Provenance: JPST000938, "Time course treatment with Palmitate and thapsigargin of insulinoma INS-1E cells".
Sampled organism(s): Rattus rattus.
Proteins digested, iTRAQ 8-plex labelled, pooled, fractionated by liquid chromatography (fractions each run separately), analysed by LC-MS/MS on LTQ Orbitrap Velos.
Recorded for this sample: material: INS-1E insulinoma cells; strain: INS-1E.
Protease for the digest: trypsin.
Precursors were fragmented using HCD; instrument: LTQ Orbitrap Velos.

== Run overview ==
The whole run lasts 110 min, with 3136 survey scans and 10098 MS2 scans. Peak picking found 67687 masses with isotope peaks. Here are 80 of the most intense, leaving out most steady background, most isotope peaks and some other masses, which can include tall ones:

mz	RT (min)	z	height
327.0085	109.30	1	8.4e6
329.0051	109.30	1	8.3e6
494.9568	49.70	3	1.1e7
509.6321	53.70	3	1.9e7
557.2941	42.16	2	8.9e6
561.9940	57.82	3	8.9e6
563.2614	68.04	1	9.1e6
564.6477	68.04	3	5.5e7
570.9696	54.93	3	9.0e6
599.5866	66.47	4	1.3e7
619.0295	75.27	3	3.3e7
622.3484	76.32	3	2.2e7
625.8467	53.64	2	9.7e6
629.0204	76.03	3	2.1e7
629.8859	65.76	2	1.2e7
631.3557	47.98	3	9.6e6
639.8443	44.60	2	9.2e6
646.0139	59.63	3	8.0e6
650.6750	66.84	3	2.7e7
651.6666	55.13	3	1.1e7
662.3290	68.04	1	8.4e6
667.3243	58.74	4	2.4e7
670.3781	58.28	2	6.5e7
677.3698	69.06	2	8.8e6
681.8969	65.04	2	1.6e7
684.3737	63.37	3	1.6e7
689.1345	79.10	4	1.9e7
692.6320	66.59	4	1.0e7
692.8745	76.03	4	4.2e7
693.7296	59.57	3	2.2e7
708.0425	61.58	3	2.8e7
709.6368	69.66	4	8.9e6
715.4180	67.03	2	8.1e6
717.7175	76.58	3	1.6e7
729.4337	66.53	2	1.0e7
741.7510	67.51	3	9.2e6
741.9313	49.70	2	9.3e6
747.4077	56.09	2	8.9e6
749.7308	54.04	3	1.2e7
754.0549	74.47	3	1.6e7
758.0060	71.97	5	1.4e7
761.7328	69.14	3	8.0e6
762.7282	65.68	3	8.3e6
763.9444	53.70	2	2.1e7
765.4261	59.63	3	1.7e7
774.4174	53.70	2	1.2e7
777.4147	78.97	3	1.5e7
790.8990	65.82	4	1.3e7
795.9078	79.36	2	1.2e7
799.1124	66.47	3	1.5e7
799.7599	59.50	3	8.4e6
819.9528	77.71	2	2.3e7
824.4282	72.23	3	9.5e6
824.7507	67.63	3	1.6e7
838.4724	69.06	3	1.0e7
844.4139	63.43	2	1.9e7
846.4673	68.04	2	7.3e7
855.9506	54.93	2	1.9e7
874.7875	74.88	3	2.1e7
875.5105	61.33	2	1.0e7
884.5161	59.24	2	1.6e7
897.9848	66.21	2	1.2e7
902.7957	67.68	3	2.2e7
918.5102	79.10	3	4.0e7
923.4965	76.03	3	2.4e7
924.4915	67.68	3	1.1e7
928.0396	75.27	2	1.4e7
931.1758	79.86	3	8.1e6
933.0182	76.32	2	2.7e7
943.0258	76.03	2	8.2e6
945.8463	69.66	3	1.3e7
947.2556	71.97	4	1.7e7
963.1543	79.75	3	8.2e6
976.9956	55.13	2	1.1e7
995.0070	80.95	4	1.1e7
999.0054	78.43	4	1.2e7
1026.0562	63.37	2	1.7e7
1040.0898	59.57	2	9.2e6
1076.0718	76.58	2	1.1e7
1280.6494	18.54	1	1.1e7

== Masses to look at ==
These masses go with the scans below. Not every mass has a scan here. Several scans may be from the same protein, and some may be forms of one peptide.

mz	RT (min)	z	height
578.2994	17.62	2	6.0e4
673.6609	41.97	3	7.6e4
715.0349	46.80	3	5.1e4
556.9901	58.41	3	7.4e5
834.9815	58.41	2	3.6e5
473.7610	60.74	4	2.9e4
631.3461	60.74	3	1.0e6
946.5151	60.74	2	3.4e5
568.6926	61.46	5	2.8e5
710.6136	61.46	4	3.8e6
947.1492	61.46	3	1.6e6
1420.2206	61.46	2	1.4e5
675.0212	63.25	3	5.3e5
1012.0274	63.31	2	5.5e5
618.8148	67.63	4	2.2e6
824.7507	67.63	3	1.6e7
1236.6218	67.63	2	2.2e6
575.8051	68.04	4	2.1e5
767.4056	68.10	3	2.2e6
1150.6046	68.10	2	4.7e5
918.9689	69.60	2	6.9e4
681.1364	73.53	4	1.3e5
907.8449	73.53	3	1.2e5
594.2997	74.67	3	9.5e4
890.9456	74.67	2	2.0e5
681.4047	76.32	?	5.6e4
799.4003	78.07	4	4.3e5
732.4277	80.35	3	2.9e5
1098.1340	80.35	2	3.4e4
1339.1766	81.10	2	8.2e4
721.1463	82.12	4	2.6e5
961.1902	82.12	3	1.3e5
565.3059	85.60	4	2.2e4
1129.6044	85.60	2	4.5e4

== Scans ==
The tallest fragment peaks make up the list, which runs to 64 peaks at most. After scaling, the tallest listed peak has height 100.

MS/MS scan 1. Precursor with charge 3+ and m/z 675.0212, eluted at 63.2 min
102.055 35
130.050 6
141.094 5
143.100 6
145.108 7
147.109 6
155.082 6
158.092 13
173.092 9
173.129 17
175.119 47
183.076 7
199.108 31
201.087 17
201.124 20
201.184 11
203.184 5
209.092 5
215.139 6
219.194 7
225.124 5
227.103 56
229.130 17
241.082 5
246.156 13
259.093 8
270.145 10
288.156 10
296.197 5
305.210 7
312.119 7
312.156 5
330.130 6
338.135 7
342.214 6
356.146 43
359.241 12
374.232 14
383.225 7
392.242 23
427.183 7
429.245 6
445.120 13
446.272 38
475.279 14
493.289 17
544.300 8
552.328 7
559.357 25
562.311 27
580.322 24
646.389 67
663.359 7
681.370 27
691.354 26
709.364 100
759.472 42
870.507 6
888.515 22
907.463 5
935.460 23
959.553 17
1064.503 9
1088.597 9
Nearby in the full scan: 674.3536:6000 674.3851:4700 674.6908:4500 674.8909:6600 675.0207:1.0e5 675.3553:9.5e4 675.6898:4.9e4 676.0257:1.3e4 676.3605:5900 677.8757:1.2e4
Match: (itraq8)-STSEPEEAELSLSLAR - very strong
From: LysM and putative peptidoglycan-binding domain-containing protein 2 (Lysmd2, A0A8J8XSR6, Rattus norvegicus)
Peak identities:
* 175.119 = y1
* 246.156 = y2
* 359.241 = y3
* 446.272 = y4
* 559.357 = y5
* 646.389 = y6
* 759.472 = y7
* 888.515 = y8
* 959.553 = y9
* 1088.597 = y10
* 392.242 = b1
* 493.289 = b2
* 580.322 = b3
* 709.364 = b4
* 935.460 = b6
* 1064.503 = b7
* 158.092 = y1-NH3
* 229.130 = y2-NH3
* 342.214 = y3-NH3
* 429.245 = y4-NH3
* 870.507 = y8-H2O
* 475.279 = b2-H2O
* 562.311 = b3-H2O
* 691.354 = b4-H2O
* 552.328 = a3
* 681.370 = a4
* 907.463 = a6
* 173.092 = internal EA-CO
* 173.129 = internal LS-CO
* 183.076 = internal EA-H2O
* 199.108 = internal EP-CO
* 201.087 = internal EA
* 201.124 = internal LS
* 209.092 = internal EP-H2O
* 227.103 = internal EP
* 241.082 = internal EE-H2O
* 259.093 = internal EE
* 270.145 = internal SLS-H2O
* 288.156 = internal SLS
* 312.119 = internal EEA-H2O
* 330.130 = internal EEA
* 338.135 = internal EPE-H2O
* 356.146 = internal EPE
* 427.183 = internal PEEA
* 102.055 = Imm-E
* 305.210 = cleaved tag

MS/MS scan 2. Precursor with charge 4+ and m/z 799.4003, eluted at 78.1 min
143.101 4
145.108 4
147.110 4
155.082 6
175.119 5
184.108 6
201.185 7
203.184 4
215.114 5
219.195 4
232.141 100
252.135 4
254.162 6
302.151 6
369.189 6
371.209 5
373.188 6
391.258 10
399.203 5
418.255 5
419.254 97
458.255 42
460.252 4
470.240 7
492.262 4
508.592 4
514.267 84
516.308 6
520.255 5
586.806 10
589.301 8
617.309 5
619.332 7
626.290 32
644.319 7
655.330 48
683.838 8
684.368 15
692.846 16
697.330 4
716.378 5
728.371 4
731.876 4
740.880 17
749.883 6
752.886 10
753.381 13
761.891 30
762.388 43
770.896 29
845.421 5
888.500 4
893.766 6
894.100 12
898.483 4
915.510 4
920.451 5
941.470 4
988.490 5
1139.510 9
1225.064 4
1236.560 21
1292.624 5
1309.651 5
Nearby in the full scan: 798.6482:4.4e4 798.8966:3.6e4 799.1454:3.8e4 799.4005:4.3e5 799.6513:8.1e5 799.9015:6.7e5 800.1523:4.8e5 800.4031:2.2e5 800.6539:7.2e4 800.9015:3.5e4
Match: (itraq8)-NPPGFAFVEFEDPRDAADAVRELDGR - strong
From: Serine/arginine-rich splicing factor 3 (Srsf3, Q0ZFS8, Rattus norvegicus)
Peak identities:
* 175.119 = y1
* 232.141 = y2
* 460.252 = y4
* 589.301 = y5
* 915.510 = y8
* 458.255 = y8(2+)
* 586.806 = y11(2+)
* 644.319 = y12(2+)
* 770.896 = y14(2+)
* 514.267 = y14(3+)
* 893.766 = y24(3+)
* 419.254 = b1
* 516.308 = b2
* 988.490 = b24(3+)
* 215.114 = y2-NH3
* 728.371 = y6-NH3
* 898.483 = y8-NH3
* 761.891 = y14-H2O(2+)
* 762.388 = y14-NH3(2+)
* 391.258 = a1
* 155.082 = internal PG
* 252.135 = internal PPG
* 254.162 = internal PR
* 302.151 = internal PGF
* 369.189 = internal DPR
* 373.188 = internal PGFA
* 399.203 = internal PPGF
* 470.240 = internal PPGFA
* 520.255 = internal PGFAF
* 617.309 = internal PPGFAF
* 619.332 = internal PGFAFV
* 626.290 = internal PRDAAD
* 894.100 = y24(3+) isotope

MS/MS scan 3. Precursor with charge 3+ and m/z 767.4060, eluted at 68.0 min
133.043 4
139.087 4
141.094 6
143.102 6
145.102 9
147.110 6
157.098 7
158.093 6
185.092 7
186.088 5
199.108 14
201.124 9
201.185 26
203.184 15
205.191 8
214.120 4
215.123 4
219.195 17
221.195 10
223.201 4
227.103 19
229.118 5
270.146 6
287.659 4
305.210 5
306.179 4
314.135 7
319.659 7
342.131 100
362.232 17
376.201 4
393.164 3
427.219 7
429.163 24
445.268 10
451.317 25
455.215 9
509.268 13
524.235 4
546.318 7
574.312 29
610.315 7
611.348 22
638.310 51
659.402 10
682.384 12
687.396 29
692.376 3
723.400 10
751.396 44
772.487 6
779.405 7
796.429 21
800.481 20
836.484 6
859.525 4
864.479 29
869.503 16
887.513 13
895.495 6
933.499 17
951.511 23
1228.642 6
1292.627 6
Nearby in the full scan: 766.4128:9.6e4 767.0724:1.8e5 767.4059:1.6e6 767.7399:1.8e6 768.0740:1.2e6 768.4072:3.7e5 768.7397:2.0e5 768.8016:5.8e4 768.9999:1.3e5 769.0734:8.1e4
Match: (itraq8)-GM(ox)ELLSPEDLVNAC(cam)K(itraq8) - very strong
From: Vacuolar protein-sorting-associated protein 36 (Vps36, P0C0A2, Rattus norvegicus)
Peak identities:
* 451.317 = y1
* 611.348 = y2
* 306.179 = y2(2+)
* 682.384 = y3
* 796.429 = y4
* 895.495 = y5
* 362.232 = b1
* 509.268 = b2
* 638.310 = b3
* 751.396 = b4
* 864.479 = b5
* 951.511 = b6
* 1292.627 = b9
* 779.405 = y4-NH3
* 445.268 = b2-CH4SO
* 574.312 = b3-CH4SO
* 687.396 = b4-CH4SO
* 800.481 = b5-CH4SO
* 887.513 = b6-CH4SO
* 933.499 = b6-H2O
* 1228.642 = b9-CH4SO
* 610.315 = a3
* 723.400 = a4
* 836.484 = a5
* 314.135 = internal SPE
* 342.131 = internal PED
* 427.219 = internal LSPE
* 429.163 = internal SPED
* 455.215 = internal PEDL
* 133.043 = Imm-C(cam)
* 305.210 = cleaved tag

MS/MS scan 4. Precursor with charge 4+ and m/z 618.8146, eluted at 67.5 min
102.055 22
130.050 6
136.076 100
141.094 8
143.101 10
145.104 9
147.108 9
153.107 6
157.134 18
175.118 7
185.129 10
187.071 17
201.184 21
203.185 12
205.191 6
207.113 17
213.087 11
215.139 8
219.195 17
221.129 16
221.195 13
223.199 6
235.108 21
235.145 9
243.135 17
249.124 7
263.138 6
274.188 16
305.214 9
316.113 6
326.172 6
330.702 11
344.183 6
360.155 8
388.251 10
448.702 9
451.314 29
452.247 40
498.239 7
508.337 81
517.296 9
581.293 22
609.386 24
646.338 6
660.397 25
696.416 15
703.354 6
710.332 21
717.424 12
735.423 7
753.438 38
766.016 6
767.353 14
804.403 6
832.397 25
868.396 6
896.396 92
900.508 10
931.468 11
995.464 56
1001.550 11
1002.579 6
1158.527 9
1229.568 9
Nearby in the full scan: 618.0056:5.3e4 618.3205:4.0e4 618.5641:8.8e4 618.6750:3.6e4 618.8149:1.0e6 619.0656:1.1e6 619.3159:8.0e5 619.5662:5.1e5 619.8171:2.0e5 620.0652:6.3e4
Match: (itraq8)-M(ox)EEGEVYAIETFGSTGK(itraq8) - very strong
From: Methionine aminopeptidase 2 (Metap2, P38062, Rattus norvegicus)
Peak identities:
* 451.314 = y1
* 508.337 = y2
* 609.386 = y3
* 696.416 = y4
* 753.438 = y5
* 900.508 = y6
* 1001.550 = y7
* 452.247 = b1
* 581.293 = b2
* 710.332 = b3
* 767.353 = b4
* 896.396 = b5
* 995.464 = b6
* 1158.527 = b7
* 1229.568 = b8
* 735.423 = y5-H2O
* 517.296 = b2-CH4SO
* 646.338 = b3-CH4SO
* 703.354 = b4-CH4SO
* 832.397 = b5-CH4SO
* 931.468 = b6-CH4SO
* 868.396 = a5
* 157.134 = internal AI-CO
* 185.129 = internal AI
* 187.071 = internal EG
* 207.113 = internal YA-CO
* 215.139 = internal IE-CO
* 221.129 = internal TF-CO
* 235.108 = internal YA
* 235.145 = internal VY-CO
* 243.135 = internal IE
* 249.124 = internal TF
* 263.138 = internal VY
* 316.113 = internal EEG
* 326.172 = internal IET-H2O
* 344.183 = internal IET
* 102.055 = Imm-E
* 136.076 = Imm-Y
* 305.214 = cleaved tag

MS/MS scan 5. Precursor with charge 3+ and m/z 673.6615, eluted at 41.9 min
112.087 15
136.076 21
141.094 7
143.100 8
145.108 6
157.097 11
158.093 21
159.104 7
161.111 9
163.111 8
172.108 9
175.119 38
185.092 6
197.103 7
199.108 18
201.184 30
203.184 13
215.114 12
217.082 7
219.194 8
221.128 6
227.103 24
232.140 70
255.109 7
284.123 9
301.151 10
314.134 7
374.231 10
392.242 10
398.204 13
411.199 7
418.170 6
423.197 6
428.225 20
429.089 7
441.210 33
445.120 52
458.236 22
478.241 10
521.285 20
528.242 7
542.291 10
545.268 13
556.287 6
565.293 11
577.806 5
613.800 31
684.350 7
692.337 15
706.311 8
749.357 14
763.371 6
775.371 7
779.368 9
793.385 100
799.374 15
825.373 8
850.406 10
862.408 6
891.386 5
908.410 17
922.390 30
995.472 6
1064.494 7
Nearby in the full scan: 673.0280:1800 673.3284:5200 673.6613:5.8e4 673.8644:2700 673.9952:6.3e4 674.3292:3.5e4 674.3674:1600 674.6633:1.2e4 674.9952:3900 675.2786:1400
Match: (itraq8)-SEYDRGVN(deam)TFSPEGR - very strong
From: Proteasome subunit alpha type-5 (Psma5, P34064, Rattus norvegicus)
Peak identities:
* 175.119 = y1
* 232.140 = y2
* 458.236 = y4
* 545.268 = y5
* 692.337 = y6
* 793.385 = y7
* 908.410 = y8
* 1064.494 = y10
* 392.242 = b1
* 521.285 = b2
* 684.350 = b3
* 799.374 = b4
* 478.241 = b5(2+)
* 556.287 = b7(2+)
* 613.800 = b8(2+)
* 158.093 = y1-NH3
* 215.114 = y2-NH3
* 441.210 = y4-NH3
* 528.242 = y5-NH3
* 775.371 = y7-H2O
* 891.386 = y8-NH3
* 995.472 = b6-NH3
* 157.097 = internal GV
* 185.092 = internal SP
* 199.108 = internal PE-CO
* 217.082 = internal N(deam)T
* 227.103 = internal PE
* 284.123 = internal PEG
* 314.134 = internal SPE
* 428.225 = internal DRGV
* 112.087 = Imm-R-NH3
* 136.076 = Imm-Y

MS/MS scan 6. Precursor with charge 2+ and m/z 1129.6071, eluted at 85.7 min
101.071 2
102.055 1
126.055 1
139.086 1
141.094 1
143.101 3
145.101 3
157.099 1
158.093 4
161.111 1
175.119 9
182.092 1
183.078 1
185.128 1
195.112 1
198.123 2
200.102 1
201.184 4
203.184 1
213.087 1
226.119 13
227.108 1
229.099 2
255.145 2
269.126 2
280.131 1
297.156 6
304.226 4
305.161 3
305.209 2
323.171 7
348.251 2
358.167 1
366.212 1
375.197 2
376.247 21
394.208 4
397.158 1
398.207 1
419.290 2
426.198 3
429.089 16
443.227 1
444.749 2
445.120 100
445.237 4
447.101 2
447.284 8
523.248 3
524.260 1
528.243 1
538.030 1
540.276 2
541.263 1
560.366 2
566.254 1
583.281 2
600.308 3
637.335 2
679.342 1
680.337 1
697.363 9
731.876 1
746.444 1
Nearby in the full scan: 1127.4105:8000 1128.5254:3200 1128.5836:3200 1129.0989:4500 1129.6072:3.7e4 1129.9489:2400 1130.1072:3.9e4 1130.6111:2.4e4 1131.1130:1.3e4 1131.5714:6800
Match: (itraq8)-AALEGFLAALQGDPPQAER - strong
From: Amyloid beta precursor like protein 1 (Aplp1, A6J9X4, Rattus norvegicus)
Peak identities:
* 175.119 = y1
* 375.197 = y3
* 600.308 = y5
* 697.363 = y6
* 376.247 = b1
* 447.284 = b2
* 560.366 = b3
* 746.444 = b5
* 158.093 = y1-NH3
* 358.167 = y3-NH3
* 583.281 = y5-NH3
* 679.342 = y6-H2O
* 680.337 = y6-NH3
* 348.251 = a1
* 419.290 = a2
* 297.156 = internal PQA
* 323.171 = internal PPQ
* 394.208 = internal PPQA
* 426.198 = internal PQAE
* 523.248 = internal PPQAE
* 101.071 = Imm-Q
* 102.055 = Imm-E
* 305.209 = cleaved tag
* 524.260 = internal PPQAE isotope

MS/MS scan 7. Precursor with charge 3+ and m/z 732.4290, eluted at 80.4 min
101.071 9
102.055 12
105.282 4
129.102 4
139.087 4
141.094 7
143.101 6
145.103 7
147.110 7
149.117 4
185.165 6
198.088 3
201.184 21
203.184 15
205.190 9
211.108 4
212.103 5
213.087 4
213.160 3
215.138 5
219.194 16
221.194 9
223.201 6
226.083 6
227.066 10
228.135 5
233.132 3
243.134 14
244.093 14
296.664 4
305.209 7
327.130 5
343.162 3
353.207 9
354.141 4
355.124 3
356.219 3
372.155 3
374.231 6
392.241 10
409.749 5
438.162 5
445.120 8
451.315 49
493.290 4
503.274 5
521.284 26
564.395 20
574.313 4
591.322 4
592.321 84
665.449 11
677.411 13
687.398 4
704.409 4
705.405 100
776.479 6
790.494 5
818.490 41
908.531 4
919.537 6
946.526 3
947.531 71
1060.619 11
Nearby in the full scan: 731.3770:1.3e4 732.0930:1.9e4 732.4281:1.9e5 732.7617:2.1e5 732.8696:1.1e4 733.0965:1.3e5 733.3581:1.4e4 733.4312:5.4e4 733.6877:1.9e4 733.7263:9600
Match: (itraq8)-SEALLELVQDQTLK(itraq8) - very strong
From: Spectrin repeat containing nuclear envelope protein 1 (Syne1, A0ABK0LEP2, Rattus norvegicus)
Peak identities:
* 451.315 = y1
* 564.395 = y2
* 665.449 = y3
* 908.531 = y5
* 392.241 = b1
* 521.284 = b2
* 592.321 = b3
* 705.405 = b4
* 818.490 = b5
* 947.531 = b6
* 1060.619 = b7
* 776.479 = y4-NH3
* 503.274 = b2-H2O
* 574.313 = b3-H2O
* 687.398 = b4-H2O
* 493.290 = a2
* 677.411 = a4
* 790.494 = a5
* 919.537 = a6
* 185.165 = internal LV-CO
* 213.160 = internal LV
* 215.138 = internal TL
* 228.135 = internal VQ
* 243.134 = internal LE
* 244.093 = internal QD
* 343.162 = internal VQD
* 356.219 = internal LLE
* 372.155 = internal QDQ
* 101.071 = Imm-Q
* 102.055 = Imm-E
* 305.209 = cleaved tag

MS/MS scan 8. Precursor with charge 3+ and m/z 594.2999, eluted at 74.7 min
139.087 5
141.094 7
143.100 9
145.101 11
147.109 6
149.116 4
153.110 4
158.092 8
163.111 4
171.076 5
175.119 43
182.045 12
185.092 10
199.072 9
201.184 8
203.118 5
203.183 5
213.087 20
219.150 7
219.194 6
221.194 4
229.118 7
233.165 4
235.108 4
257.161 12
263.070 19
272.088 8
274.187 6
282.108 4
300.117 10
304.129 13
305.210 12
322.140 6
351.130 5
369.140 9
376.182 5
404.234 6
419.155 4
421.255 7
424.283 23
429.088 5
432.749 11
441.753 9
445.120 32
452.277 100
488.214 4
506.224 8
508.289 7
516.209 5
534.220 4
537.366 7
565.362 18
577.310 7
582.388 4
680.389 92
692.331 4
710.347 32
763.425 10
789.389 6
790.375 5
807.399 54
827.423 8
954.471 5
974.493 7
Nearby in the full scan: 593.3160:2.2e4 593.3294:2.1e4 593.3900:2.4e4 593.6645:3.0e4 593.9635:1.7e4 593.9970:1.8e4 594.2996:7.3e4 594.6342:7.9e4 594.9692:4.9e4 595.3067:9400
Match: (itraq8)-FIDM(ox)FPDSSFVR - very strong
From: ATP-dependent RNA helicase SUPV3L1, mitochondrial (Supv3l1, Q5EBA1, Rattus norvegicus)
Peak identities:
* 175.119 = y1
* 274.187 = y2
* 421.255 = y3
* 508.289 = y4
* 710.347 = y6
* 807.399 = y7
* 954.471 = y8
* 452.277 = b1
* 565.362 = b2
* 680.389 = b3
* 827.423 = b4
* 974.493 = b5
* 158.092 = y1-NH3
* 257.161 = y2-NH3
* 404.234 = y3-NH3
* 577.310 = y5-H2O
* 692.331 = y6-H2O
* 789.389 = y7-H2O
* 790.375 = y7-NH3
* 763.425 = b4-CH4SO
* 424.283 = a1
* 537.366 = a2
* 185.092 = internal PD-CO
* 213.087 = internal PD
* 229.118 = internal ID
* 235.108 = internal SF
* 263.070 = internal DM(ox)
* 282.108 = internal PDS-H2O
* 300.117 = internal PDS
* 304.129 = internal SSF-H2O
* 322.140 = internal SSF
* 534.220 = internal PDSSF
* 305.210 = cleaved tag

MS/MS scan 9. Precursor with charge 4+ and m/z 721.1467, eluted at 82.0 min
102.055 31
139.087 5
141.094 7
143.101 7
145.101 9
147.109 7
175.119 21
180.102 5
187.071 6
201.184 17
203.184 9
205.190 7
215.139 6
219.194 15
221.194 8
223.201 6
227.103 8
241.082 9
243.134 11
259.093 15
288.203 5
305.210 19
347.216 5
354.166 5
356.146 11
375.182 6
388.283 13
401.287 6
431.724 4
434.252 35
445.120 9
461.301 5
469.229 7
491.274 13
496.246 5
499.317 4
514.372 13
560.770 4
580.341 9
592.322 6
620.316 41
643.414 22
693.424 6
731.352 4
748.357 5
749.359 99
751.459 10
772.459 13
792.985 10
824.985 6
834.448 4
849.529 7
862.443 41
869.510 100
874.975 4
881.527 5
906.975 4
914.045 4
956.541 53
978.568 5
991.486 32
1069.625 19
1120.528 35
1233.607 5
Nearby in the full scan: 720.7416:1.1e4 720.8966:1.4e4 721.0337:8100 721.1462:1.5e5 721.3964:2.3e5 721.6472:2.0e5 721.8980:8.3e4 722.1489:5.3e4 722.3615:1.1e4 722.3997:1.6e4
Match: (itraq8)-EGEELEELM(ox)K(itraq8)LSPEELLLR - very strong
From: Plastin 1 (Pls1, A0A0G2QC04, Rattus norvegicus)
Peak identities:
* 175.119 = y1
* 288.203 = y2
* 401.287 = y3
* 514.372 = y4
* 643.414 = y5
* 772.459 = y6
* 869.510 = y7
* 956.541 = y8
* 1069.625 = y9
* 751.459 = y10(2+)
* 824.985 = y11(2+)
* 881.527 = y12(2+)
* 434.252 = b1
* 491.274 = b2
* 620.316 = b3
* 749.359 = b4
* 862.443 = b5
* 991.486 = b6
* 1120.528 = b7
* 1233.607 = b8
* 906.975 = b10(2+)
* 792.985 = y11-CH4SO(2+)
* 849.529 = y12-CH4SO(2+)
* 731.352 = b4-H2O
* 592.322 = a3
* 834.448 = a5
* 187.071 = internal GE
* 215.139 = internal EL-CO
* 227.103 = internal PE
* 241.082 = internal EE-H2O
* 243.134 = internal EL
* 259.093 = internal EE
* 356.146 = internal PEE
* 469.229 = internal PEEL
* 580.341 = internal M(ox)K(itraq8)
* 693.424 = internal LM(ox)K(itraq8)
* 102.055 = Imm-E
* 305.210 = cleaved tag

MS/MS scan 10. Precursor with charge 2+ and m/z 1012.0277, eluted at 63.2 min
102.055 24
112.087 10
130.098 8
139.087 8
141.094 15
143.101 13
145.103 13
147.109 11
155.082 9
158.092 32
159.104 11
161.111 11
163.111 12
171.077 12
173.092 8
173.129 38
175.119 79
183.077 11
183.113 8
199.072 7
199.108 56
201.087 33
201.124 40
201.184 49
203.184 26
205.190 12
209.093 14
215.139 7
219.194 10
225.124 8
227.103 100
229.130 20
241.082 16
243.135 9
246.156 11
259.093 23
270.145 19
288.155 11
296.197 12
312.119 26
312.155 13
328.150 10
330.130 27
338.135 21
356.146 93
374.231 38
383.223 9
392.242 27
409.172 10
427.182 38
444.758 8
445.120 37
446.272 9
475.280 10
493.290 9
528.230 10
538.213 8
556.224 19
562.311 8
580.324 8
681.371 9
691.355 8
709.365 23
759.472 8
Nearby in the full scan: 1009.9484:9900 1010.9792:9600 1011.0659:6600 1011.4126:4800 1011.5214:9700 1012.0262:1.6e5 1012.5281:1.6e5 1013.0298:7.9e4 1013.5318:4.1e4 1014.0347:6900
The same neutral mass as scan 1, in a different charge state and at about the same time. Recurring here: that scan's b1, b2, b3, b4, y1, y2, y4 and y7.
Match: (itraq8)-STSEPEEAELSLSLAR - very strong
From: LysM and putative peptidoglycan-binding domain-containing protein 2 (Lysmd2, A0A8J8XSR6, Rattus norvegicus)
Peak identities:
* 175.119 = y1
* 246.156 = y2
* 446.272 = y4
* 759.472 = y7
* 444.758 = y8(2+)
* 392.242 = b1
* 493.290 = b2
* 580.324 = b3
* 709.365 = b4
* 158.092 = y1-NH3
* 229.130 = y2-NH3
* 475.280 = b2-H2O
* 562.311 = b3-H2O
* 691.355 = b4-H2O
* 681.371 = a4
* 102.055 = Imm-E
* 112.087 = Imm-R-NH3

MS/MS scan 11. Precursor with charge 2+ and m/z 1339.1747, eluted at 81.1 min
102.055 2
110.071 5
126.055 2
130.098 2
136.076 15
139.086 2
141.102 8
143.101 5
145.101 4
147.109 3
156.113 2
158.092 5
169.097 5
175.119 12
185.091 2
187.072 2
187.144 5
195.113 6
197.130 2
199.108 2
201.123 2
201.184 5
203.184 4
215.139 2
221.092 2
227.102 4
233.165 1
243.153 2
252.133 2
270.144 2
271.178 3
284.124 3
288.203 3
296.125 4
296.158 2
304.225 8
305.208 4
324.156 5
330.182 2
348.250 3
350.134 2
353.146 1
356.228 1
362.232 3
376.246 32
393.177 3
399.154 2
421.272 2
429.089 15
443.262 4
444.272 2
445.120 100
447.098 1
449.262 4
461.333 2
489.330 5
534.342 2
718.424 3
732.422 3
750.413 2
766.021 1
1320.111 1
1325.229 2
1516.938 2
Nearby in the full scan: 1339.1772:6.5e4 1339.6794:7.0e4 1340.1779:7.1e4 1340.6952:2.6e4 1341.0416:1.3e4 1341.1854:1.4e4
Match: unidentified

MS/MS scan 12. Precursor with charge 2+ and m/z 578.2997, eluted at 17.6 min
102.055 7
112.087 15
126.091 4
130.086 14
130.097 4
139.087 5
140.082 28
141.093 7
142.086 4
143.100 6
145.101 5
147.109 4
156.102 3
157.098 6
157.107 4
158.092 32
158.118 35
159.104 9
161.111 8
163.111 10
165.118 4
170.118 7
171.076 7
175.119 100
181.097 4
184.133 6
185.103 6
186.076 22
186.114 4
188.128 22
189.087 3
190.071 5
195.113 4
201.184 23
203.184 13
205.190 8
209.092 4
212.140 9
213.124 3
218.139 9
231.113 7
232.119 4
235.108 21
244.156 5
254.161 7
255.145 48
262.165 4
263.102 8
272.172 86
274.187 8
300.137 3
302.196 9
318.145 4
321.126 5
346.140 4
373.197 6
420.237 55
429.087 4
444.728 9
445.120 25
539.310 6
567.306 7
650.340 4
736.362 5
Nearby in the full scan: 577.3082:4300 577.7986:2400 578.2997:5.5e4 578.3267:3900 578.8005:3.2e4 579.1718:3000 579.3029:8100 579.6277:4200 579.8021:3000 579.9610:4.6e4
Match: (itraq8)-DFTSEPR - very strong
From: Eukaryotic translation initiation factor 2 subunit 3, X-linked (Eif2s3, P81795, Rattus norvegicus) (or a close relative)
Peak identities:
* 175.119 = y1
* 272.172 = y2
* 736.362 = y6
* 420.237 = b1
* 567.306 = b2
* 157.107 = y1-H2O
* 158.092 = y1-NH3
* 254.161 = y2-H2O
* 255.145 = y2-NH3
* 650.340 = b3-H2O
* 539.310 = a2
* 171.076 = internal TS-H2O
* 189.087 = internal TS
* 102.055 = Imm-E
* 112.087 = Imm-R-NH3

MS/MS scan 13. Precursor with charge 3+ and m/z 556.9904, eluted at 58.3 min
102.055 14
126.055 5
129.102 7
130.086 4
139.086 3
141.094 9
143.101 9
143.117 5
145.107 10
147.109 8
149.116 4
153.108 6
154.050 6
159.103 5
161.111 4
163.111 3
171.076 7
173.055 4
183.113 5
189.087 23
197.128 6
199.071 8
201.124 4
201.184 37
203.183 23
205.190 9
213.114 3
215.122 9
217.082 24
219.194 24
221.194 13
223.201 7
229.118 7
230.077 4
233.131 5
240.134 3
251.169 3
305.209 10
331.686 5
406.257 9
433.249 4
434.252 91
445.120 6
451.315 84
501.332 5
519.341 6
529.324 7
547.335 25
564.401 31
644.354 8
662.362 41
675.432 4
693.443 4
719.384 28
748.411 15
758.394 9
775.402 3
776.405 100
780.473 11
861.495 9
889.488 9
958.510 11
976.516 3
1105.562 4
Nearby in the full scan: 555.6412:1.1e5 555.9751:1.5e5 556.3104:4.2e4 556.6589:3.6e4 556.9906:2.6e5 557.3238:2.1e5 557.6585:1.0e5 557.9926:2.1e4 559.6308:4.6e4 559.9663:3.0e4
Match: (itraq8)-ELDGGISELK(itraq8) - very strong
From: Spectrin repeat containing nuclear envelope protein 1 (Syne1, A0ABK0LEP2, Rattus norvegicus)
Peak identities:
* 451.315 = y1
* 564.401 = y2
* 693.443 = y3
* 780.473 = y4
* 434.252 = b1
* 547.335 = b2
* 662.362 = b3
* 719.384 = b4
* 776.405 = b5
* 889.488 = b6
* 976.516 = b7
* 1105.562 = b8
* 675.432 = y3-H2O
* 529.324 = b2-H2O
* 644.354 = b3-H2O
* 758.394 = b5-H2O
* 958.510 = b7-H2O
* 406.257 = a1
* 519.341 = a2
* 748.411 = a5
* 861.495 = a6
* 173.055 = internal DG
* 183.113 = internal IS-H2O
* 189.087 = internal SE-CO
* 199.071 = internal SE-H2O
* 201.124 = internal IS
* 217.082 = internal SE
* 229.118 = internal LD
* 230.077 = internal DGG
* 102.055 = Imm-E
* 305.209 = cleaved tag

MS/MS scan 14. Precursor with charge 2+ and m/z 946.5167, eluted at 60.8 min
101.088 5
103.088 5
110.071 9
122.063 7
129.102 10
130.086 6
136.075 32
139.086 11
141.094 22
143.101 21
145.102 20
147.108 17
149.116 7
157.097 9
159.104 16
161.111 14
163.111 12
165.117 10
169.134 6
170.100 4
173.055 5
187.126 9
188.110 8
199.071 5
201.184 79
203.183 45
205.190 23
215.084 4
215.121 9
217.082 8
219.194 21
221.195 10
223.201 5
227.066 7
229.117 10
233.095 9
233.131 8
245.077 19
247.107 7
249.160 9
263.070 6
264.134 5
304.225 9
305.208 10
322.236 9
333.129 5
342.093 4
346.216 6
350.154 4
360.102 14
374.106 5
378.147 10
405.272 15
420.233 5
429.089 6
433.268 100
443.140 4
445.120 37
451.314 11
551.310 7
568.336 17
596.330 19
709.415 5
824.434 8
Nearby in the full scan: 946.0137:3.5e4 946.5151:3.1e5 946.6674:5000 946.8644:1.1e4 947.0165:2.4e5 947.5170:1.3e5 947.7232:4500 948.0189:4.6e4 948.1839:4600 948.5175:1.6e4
Match: (itraq8)-QYLDEDM(ox)LLK(itraq8) - very strong
From: Secretogranin-2 (Scg2, P10362, Rattus norvegicus)
Peak identities:
* 451.314 = y1
* 433.268 = b1
* 596.330 = b2
* 709.415 = b3
* 824.434 = b4
* 405.272 = a1
* 568.336 = a2
* 342.093 = internal DED-H2O
* 360.102 = internal DED
* 136.075 = Imm-Y
* 305.208 = cleaved tag

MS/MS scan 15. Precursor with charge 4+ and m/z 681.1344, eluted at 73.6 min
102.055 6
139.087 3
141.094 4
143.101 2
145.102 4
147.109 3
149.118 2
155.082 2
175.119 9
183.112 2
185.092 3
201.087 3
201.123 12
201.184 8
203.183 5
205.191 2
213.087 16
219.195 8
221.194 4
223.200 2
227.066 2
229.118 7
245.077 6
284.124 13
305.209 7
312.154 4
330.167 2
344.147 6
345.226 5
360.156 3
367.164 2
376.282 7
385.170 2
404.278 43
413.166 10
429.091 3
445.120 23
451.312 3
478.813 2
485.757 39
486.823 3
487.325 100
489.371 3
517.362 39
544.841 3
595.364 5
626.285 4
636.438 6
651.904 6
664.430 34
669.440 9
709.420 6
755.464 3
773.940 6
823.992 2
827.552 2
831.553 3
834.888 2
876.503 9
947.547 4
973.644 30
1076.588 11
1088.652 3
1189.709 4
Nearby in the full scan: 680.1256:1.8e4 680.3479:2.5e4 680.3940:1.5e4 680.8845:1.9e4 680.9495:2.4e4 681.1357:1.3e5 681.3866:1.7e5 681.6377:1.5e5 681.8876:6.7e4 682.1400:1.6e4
Match: (itraq8)-VIFPDAEVEDITDPGLK(itraq8)VR - very strong
From: Mitochondrial tRNA methylthiotransferase CDK5RAP1 (Cdk5rap1, Q9JLH6, Rattus norvegicus)
Peak identities:
* 175.119 = y1
* 973.644 = y6
* 487.325 = y6(2+)
* 1088.652 = y7
* 544.841 = y7(2+)
* 1189.709 = y8
* 595.364 = y8(2+)
* 651.904 = y9(2+)
* 709.420 = y10(2+)
* 773.940 = y11(2+)
* 404.278 = b1
* 517.362 = b2
* 664.430 = b3
* 876.503 = b5
* 947.547 = b6
* 1076.588 = b7
* 345.226 = y3-NH3(2+)
* 478.813 = y6-NH3(2+)
* 376.282 = a1
* 489.371 = a2
* 636.438 = a3
* 155.082 = internal PG
* 185.092 = internal PD-CO
* 201.087 = internal AE
* 201.123 = internal EV-CO
* 213.087 = internal PD
* 227.066 = internal ED-H2O
* 229.118 = internal EV
* 245.077 = internal ED
* 284.124 = internal PDA
* 312.154 = internal DIT-H2O
* 330.167 = internal DIT
* 344.147 = internal VED
* 360.156 = internal FPD
* 413.166 = internal PDAE
* 102.055 = Imm-E
* 305.209 = cleaved tag

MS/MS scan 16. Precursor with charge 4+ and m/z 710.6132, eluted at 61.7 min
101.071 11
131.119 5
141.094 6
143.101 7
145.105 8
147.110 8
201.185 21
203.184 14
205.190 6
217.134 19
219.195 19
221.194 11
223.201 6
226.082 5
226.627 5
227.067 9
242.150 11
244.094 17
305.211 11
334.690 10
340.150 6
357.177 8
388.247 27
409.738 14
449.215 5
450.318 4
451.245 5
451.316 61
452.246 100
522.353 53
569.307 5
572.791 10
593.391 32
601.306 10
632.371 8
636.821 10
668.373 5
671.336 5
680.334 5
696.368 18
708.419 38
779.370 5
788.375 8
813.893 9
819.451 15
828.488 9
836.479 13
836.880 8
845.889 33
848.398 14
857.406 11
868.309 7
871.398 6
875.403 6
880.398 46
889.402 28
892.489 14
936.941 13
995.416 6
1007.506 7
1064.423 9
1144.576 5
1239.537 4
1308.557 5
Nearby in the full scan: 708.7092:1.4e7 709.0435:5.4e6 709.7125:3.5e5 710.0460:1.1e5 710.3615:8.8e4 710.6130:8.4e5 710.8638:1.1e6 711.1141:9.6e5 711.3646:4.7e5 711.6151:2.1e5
Match: (itraq8)-M(ox)PFPVN(deam)HGASSEDSLLQDAAK(itraq8) - very strong
From: Ubiquitin carboxyl-terminal hydrolase isozyme L1 (Uchl1, Q00981, Rattus norvegicus)
Peak identities:
* 451.316 = y1
* 522.353 = y2
* 593.391 = y3
* 708.419 = y4
* 836.479 = y5
* 452.246 = b1
* 696.368 = b3
* 892.489 = b5
* 1007.506 = b6
* 1144.576 = b7
* 572.791 = b7(2+)
* 601.306 = b8(2+)
* 636.821 = b9(2+)
* 680.334 = b10(2+)
* 788.375 = b12(2+)
* 845.889 = b13(2+)
* 889.402 = b14(2+)
* 819.451 = y5-NH3
* 409.738 = y5-H2O(2+)
* 632.371 = b3-CH4SO
* 828.488 = b5-CH4SO
* 671.336 = b10-H2O(2+)
* 779.370 = b12-H2O(2+)
* 836.880 = b13-H2O(2+)
* 880.398 = b14-H2O(2+)
* 936.941 = b15-H2O(2+)
* 668.373 = a3
* 242.150 = internal LQ
* 244.094 = internal QD
* 357.177 = internal LQD
* 449.215 = internal PVN(deam)H
* 101.071 = Imm-Q
* 305.211 = cleaved tag

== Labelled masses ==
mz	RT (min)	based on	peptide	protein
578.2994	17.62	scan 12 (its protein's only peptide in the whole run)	(itraq8)-DFTSEPR	Eif2s3 (or a close relative) (rests on one peptide)
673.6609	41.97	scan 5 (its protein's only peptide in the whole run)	(itraq8)-SEYDRGVN(deam)TFSPEGR	Psma5 (rests on one peptide)
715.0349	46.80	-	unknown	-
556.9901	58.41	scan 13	(itraq8)-ELDGGISELK(itraq8)	Syne1
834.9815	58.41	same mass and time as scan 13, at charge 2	(itraq8)-ELDGGISELK(itraq8)	Syne1
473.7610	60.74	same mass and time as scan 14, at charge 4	(itraq8)-QYLDEDM(ox)LLK(itraq8)	Scg2
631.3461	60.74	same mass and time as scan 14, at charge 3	(itraq8)-QYLDEDM(ox)LLK(itraq8)	Scg2
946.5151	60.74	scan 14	(itraq8)-QYLDEDM(ox)LLK(itraq8)	Scg2
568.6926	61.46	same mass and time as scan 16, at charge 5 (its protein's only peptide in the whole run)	(itraq8)-M(ox)PFPVN(deam)HGASSEDSLLQDAAK(itraq8)	Uchl1 (rests on one peptide)
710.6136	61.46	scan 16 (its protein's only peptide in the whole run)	(itraq8)-M(ox)PFPVN(deam)HGASSEDSLLQDAAK(itraq8)	Uchl1 (rests on one peptide)
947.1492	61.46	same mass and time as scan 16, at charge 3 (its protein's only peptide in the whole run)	(itraq8)-M(ox)PFPVN(deam)HGASSEDSLLQDAAK(itraq8)	Uchl1 (rests on one peptide)
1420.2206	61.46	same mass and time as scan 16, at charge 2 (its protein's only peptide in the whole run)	(itraq8)-M(ox)PFPVN(deam)HGASSEDSLLQDAAK(itraq8)	Uchl1 (rests on one peptide)
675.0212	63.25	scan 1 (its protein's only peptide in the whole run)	(itraq8)-STSEPEEAELSLSLAR	Lysmd2 (rests on one peptide)
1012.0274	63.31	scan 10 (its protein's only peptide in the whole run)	(itraq8)-STSEPEEAELSLSLAR	Lysmd2 (rests on one peptide)
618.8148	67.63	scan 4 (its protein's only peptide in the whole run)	(itraq8)-M(ox)EEGEVYAIETFGSTGK(itraq8)	Metap2 (rests on one peptide)
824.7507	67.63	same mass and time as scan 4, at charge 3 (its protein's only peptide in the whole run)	(itraq8)-M(ox)EEGEVYAIETFGSTGK(itraq8)	Metap2 (rests on one peptide)
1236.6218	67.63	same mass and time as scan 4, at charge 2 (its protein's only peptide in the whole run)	(itraq8)-M(ox)EEGEVYAIETFGSTGK(itraq8)	Metap2 (rests on one peptide)
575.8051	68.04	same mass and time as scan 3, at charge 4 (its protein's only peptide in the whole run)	(itraq8)-GM(ox)ELLSPEDLVNAC(cam)K(itraq8)	Vps36 (rests on one peptide)
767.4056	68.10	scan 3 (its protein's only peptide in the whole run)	(itraq8)-GM(ox)ELLSPEDLVNAC(cam)K(itraq8)	Vps36 (rests on one peptide)
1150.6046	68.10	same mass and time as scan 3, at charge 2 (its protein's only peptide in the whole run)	(itraq8)-GM(ox)ELLSPEDLVNAC(cam)K(itraq8)	Vps36 (rests on one peptide)
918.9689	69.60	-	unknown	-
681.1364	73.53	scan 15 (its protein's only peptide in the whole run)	(itraq8)-VIFPDAEVEDITDPGLK(itraq8)VR	Cdk5rap1 (rests on one peptide)
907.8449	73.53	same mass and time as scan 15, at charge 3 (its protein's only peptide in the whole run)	(itraq8)-VIFPDAEVEDITDPGLK(itraq8)VR	Cdk5rap1 (rests on one peptide)
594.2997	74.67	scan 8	(itraq8)-FIDM(ox)FPDSSFVR	Supv3l1
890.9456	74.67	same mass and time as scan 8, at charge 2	(itraq8)-FIDM(ox)FPDSSFVR	Supv3l1
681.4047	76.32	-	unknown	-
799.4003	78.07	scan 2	(itraq8)-NPPGFAFVEFEDPRDAADAVRELDGR	Srsf3
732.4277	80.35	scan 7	(itraq8)-SEALLELVQDQTLK(itraq8)	Syne1
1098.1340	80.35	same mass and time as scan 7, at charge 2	(itraq8)-SEALLELVQDQTLK(itraq8)	Syne1
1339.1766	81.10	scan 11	unknown	-
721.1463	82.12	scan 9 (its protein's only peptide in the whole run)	(itraq8)-EGEELEELM(ox)K(itraq8)LSPEELLLR	Pls1 (rests on one peptide)
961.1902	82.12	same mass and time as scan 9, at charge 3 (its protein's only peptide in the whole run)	(itraq8)-EGEELEELM(ox)K(itraq8)LSPEELLLR	Pls1 (rests on one peptide)
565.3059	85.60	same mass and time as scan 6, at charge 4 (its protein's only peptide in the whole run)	(itraq8)-AALEGFLAALQGDPPQAER	Aplp1 (rests on one peptide)
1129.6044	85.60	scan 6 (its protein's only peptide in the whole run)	(itraq8)-AALEGFLAALQGDPPQAER	Aplp1 (rests on one peptide)

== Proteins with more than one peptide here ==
- Scans 7 and 13: 2 peptides of Spectrin repeat containing nuclear envelope protein 1 (Syne1, A0ABK0LEP2, Rattus norvegicus). These scans cover residues 3868-3881 and 6538-6547 of its 8820 residues.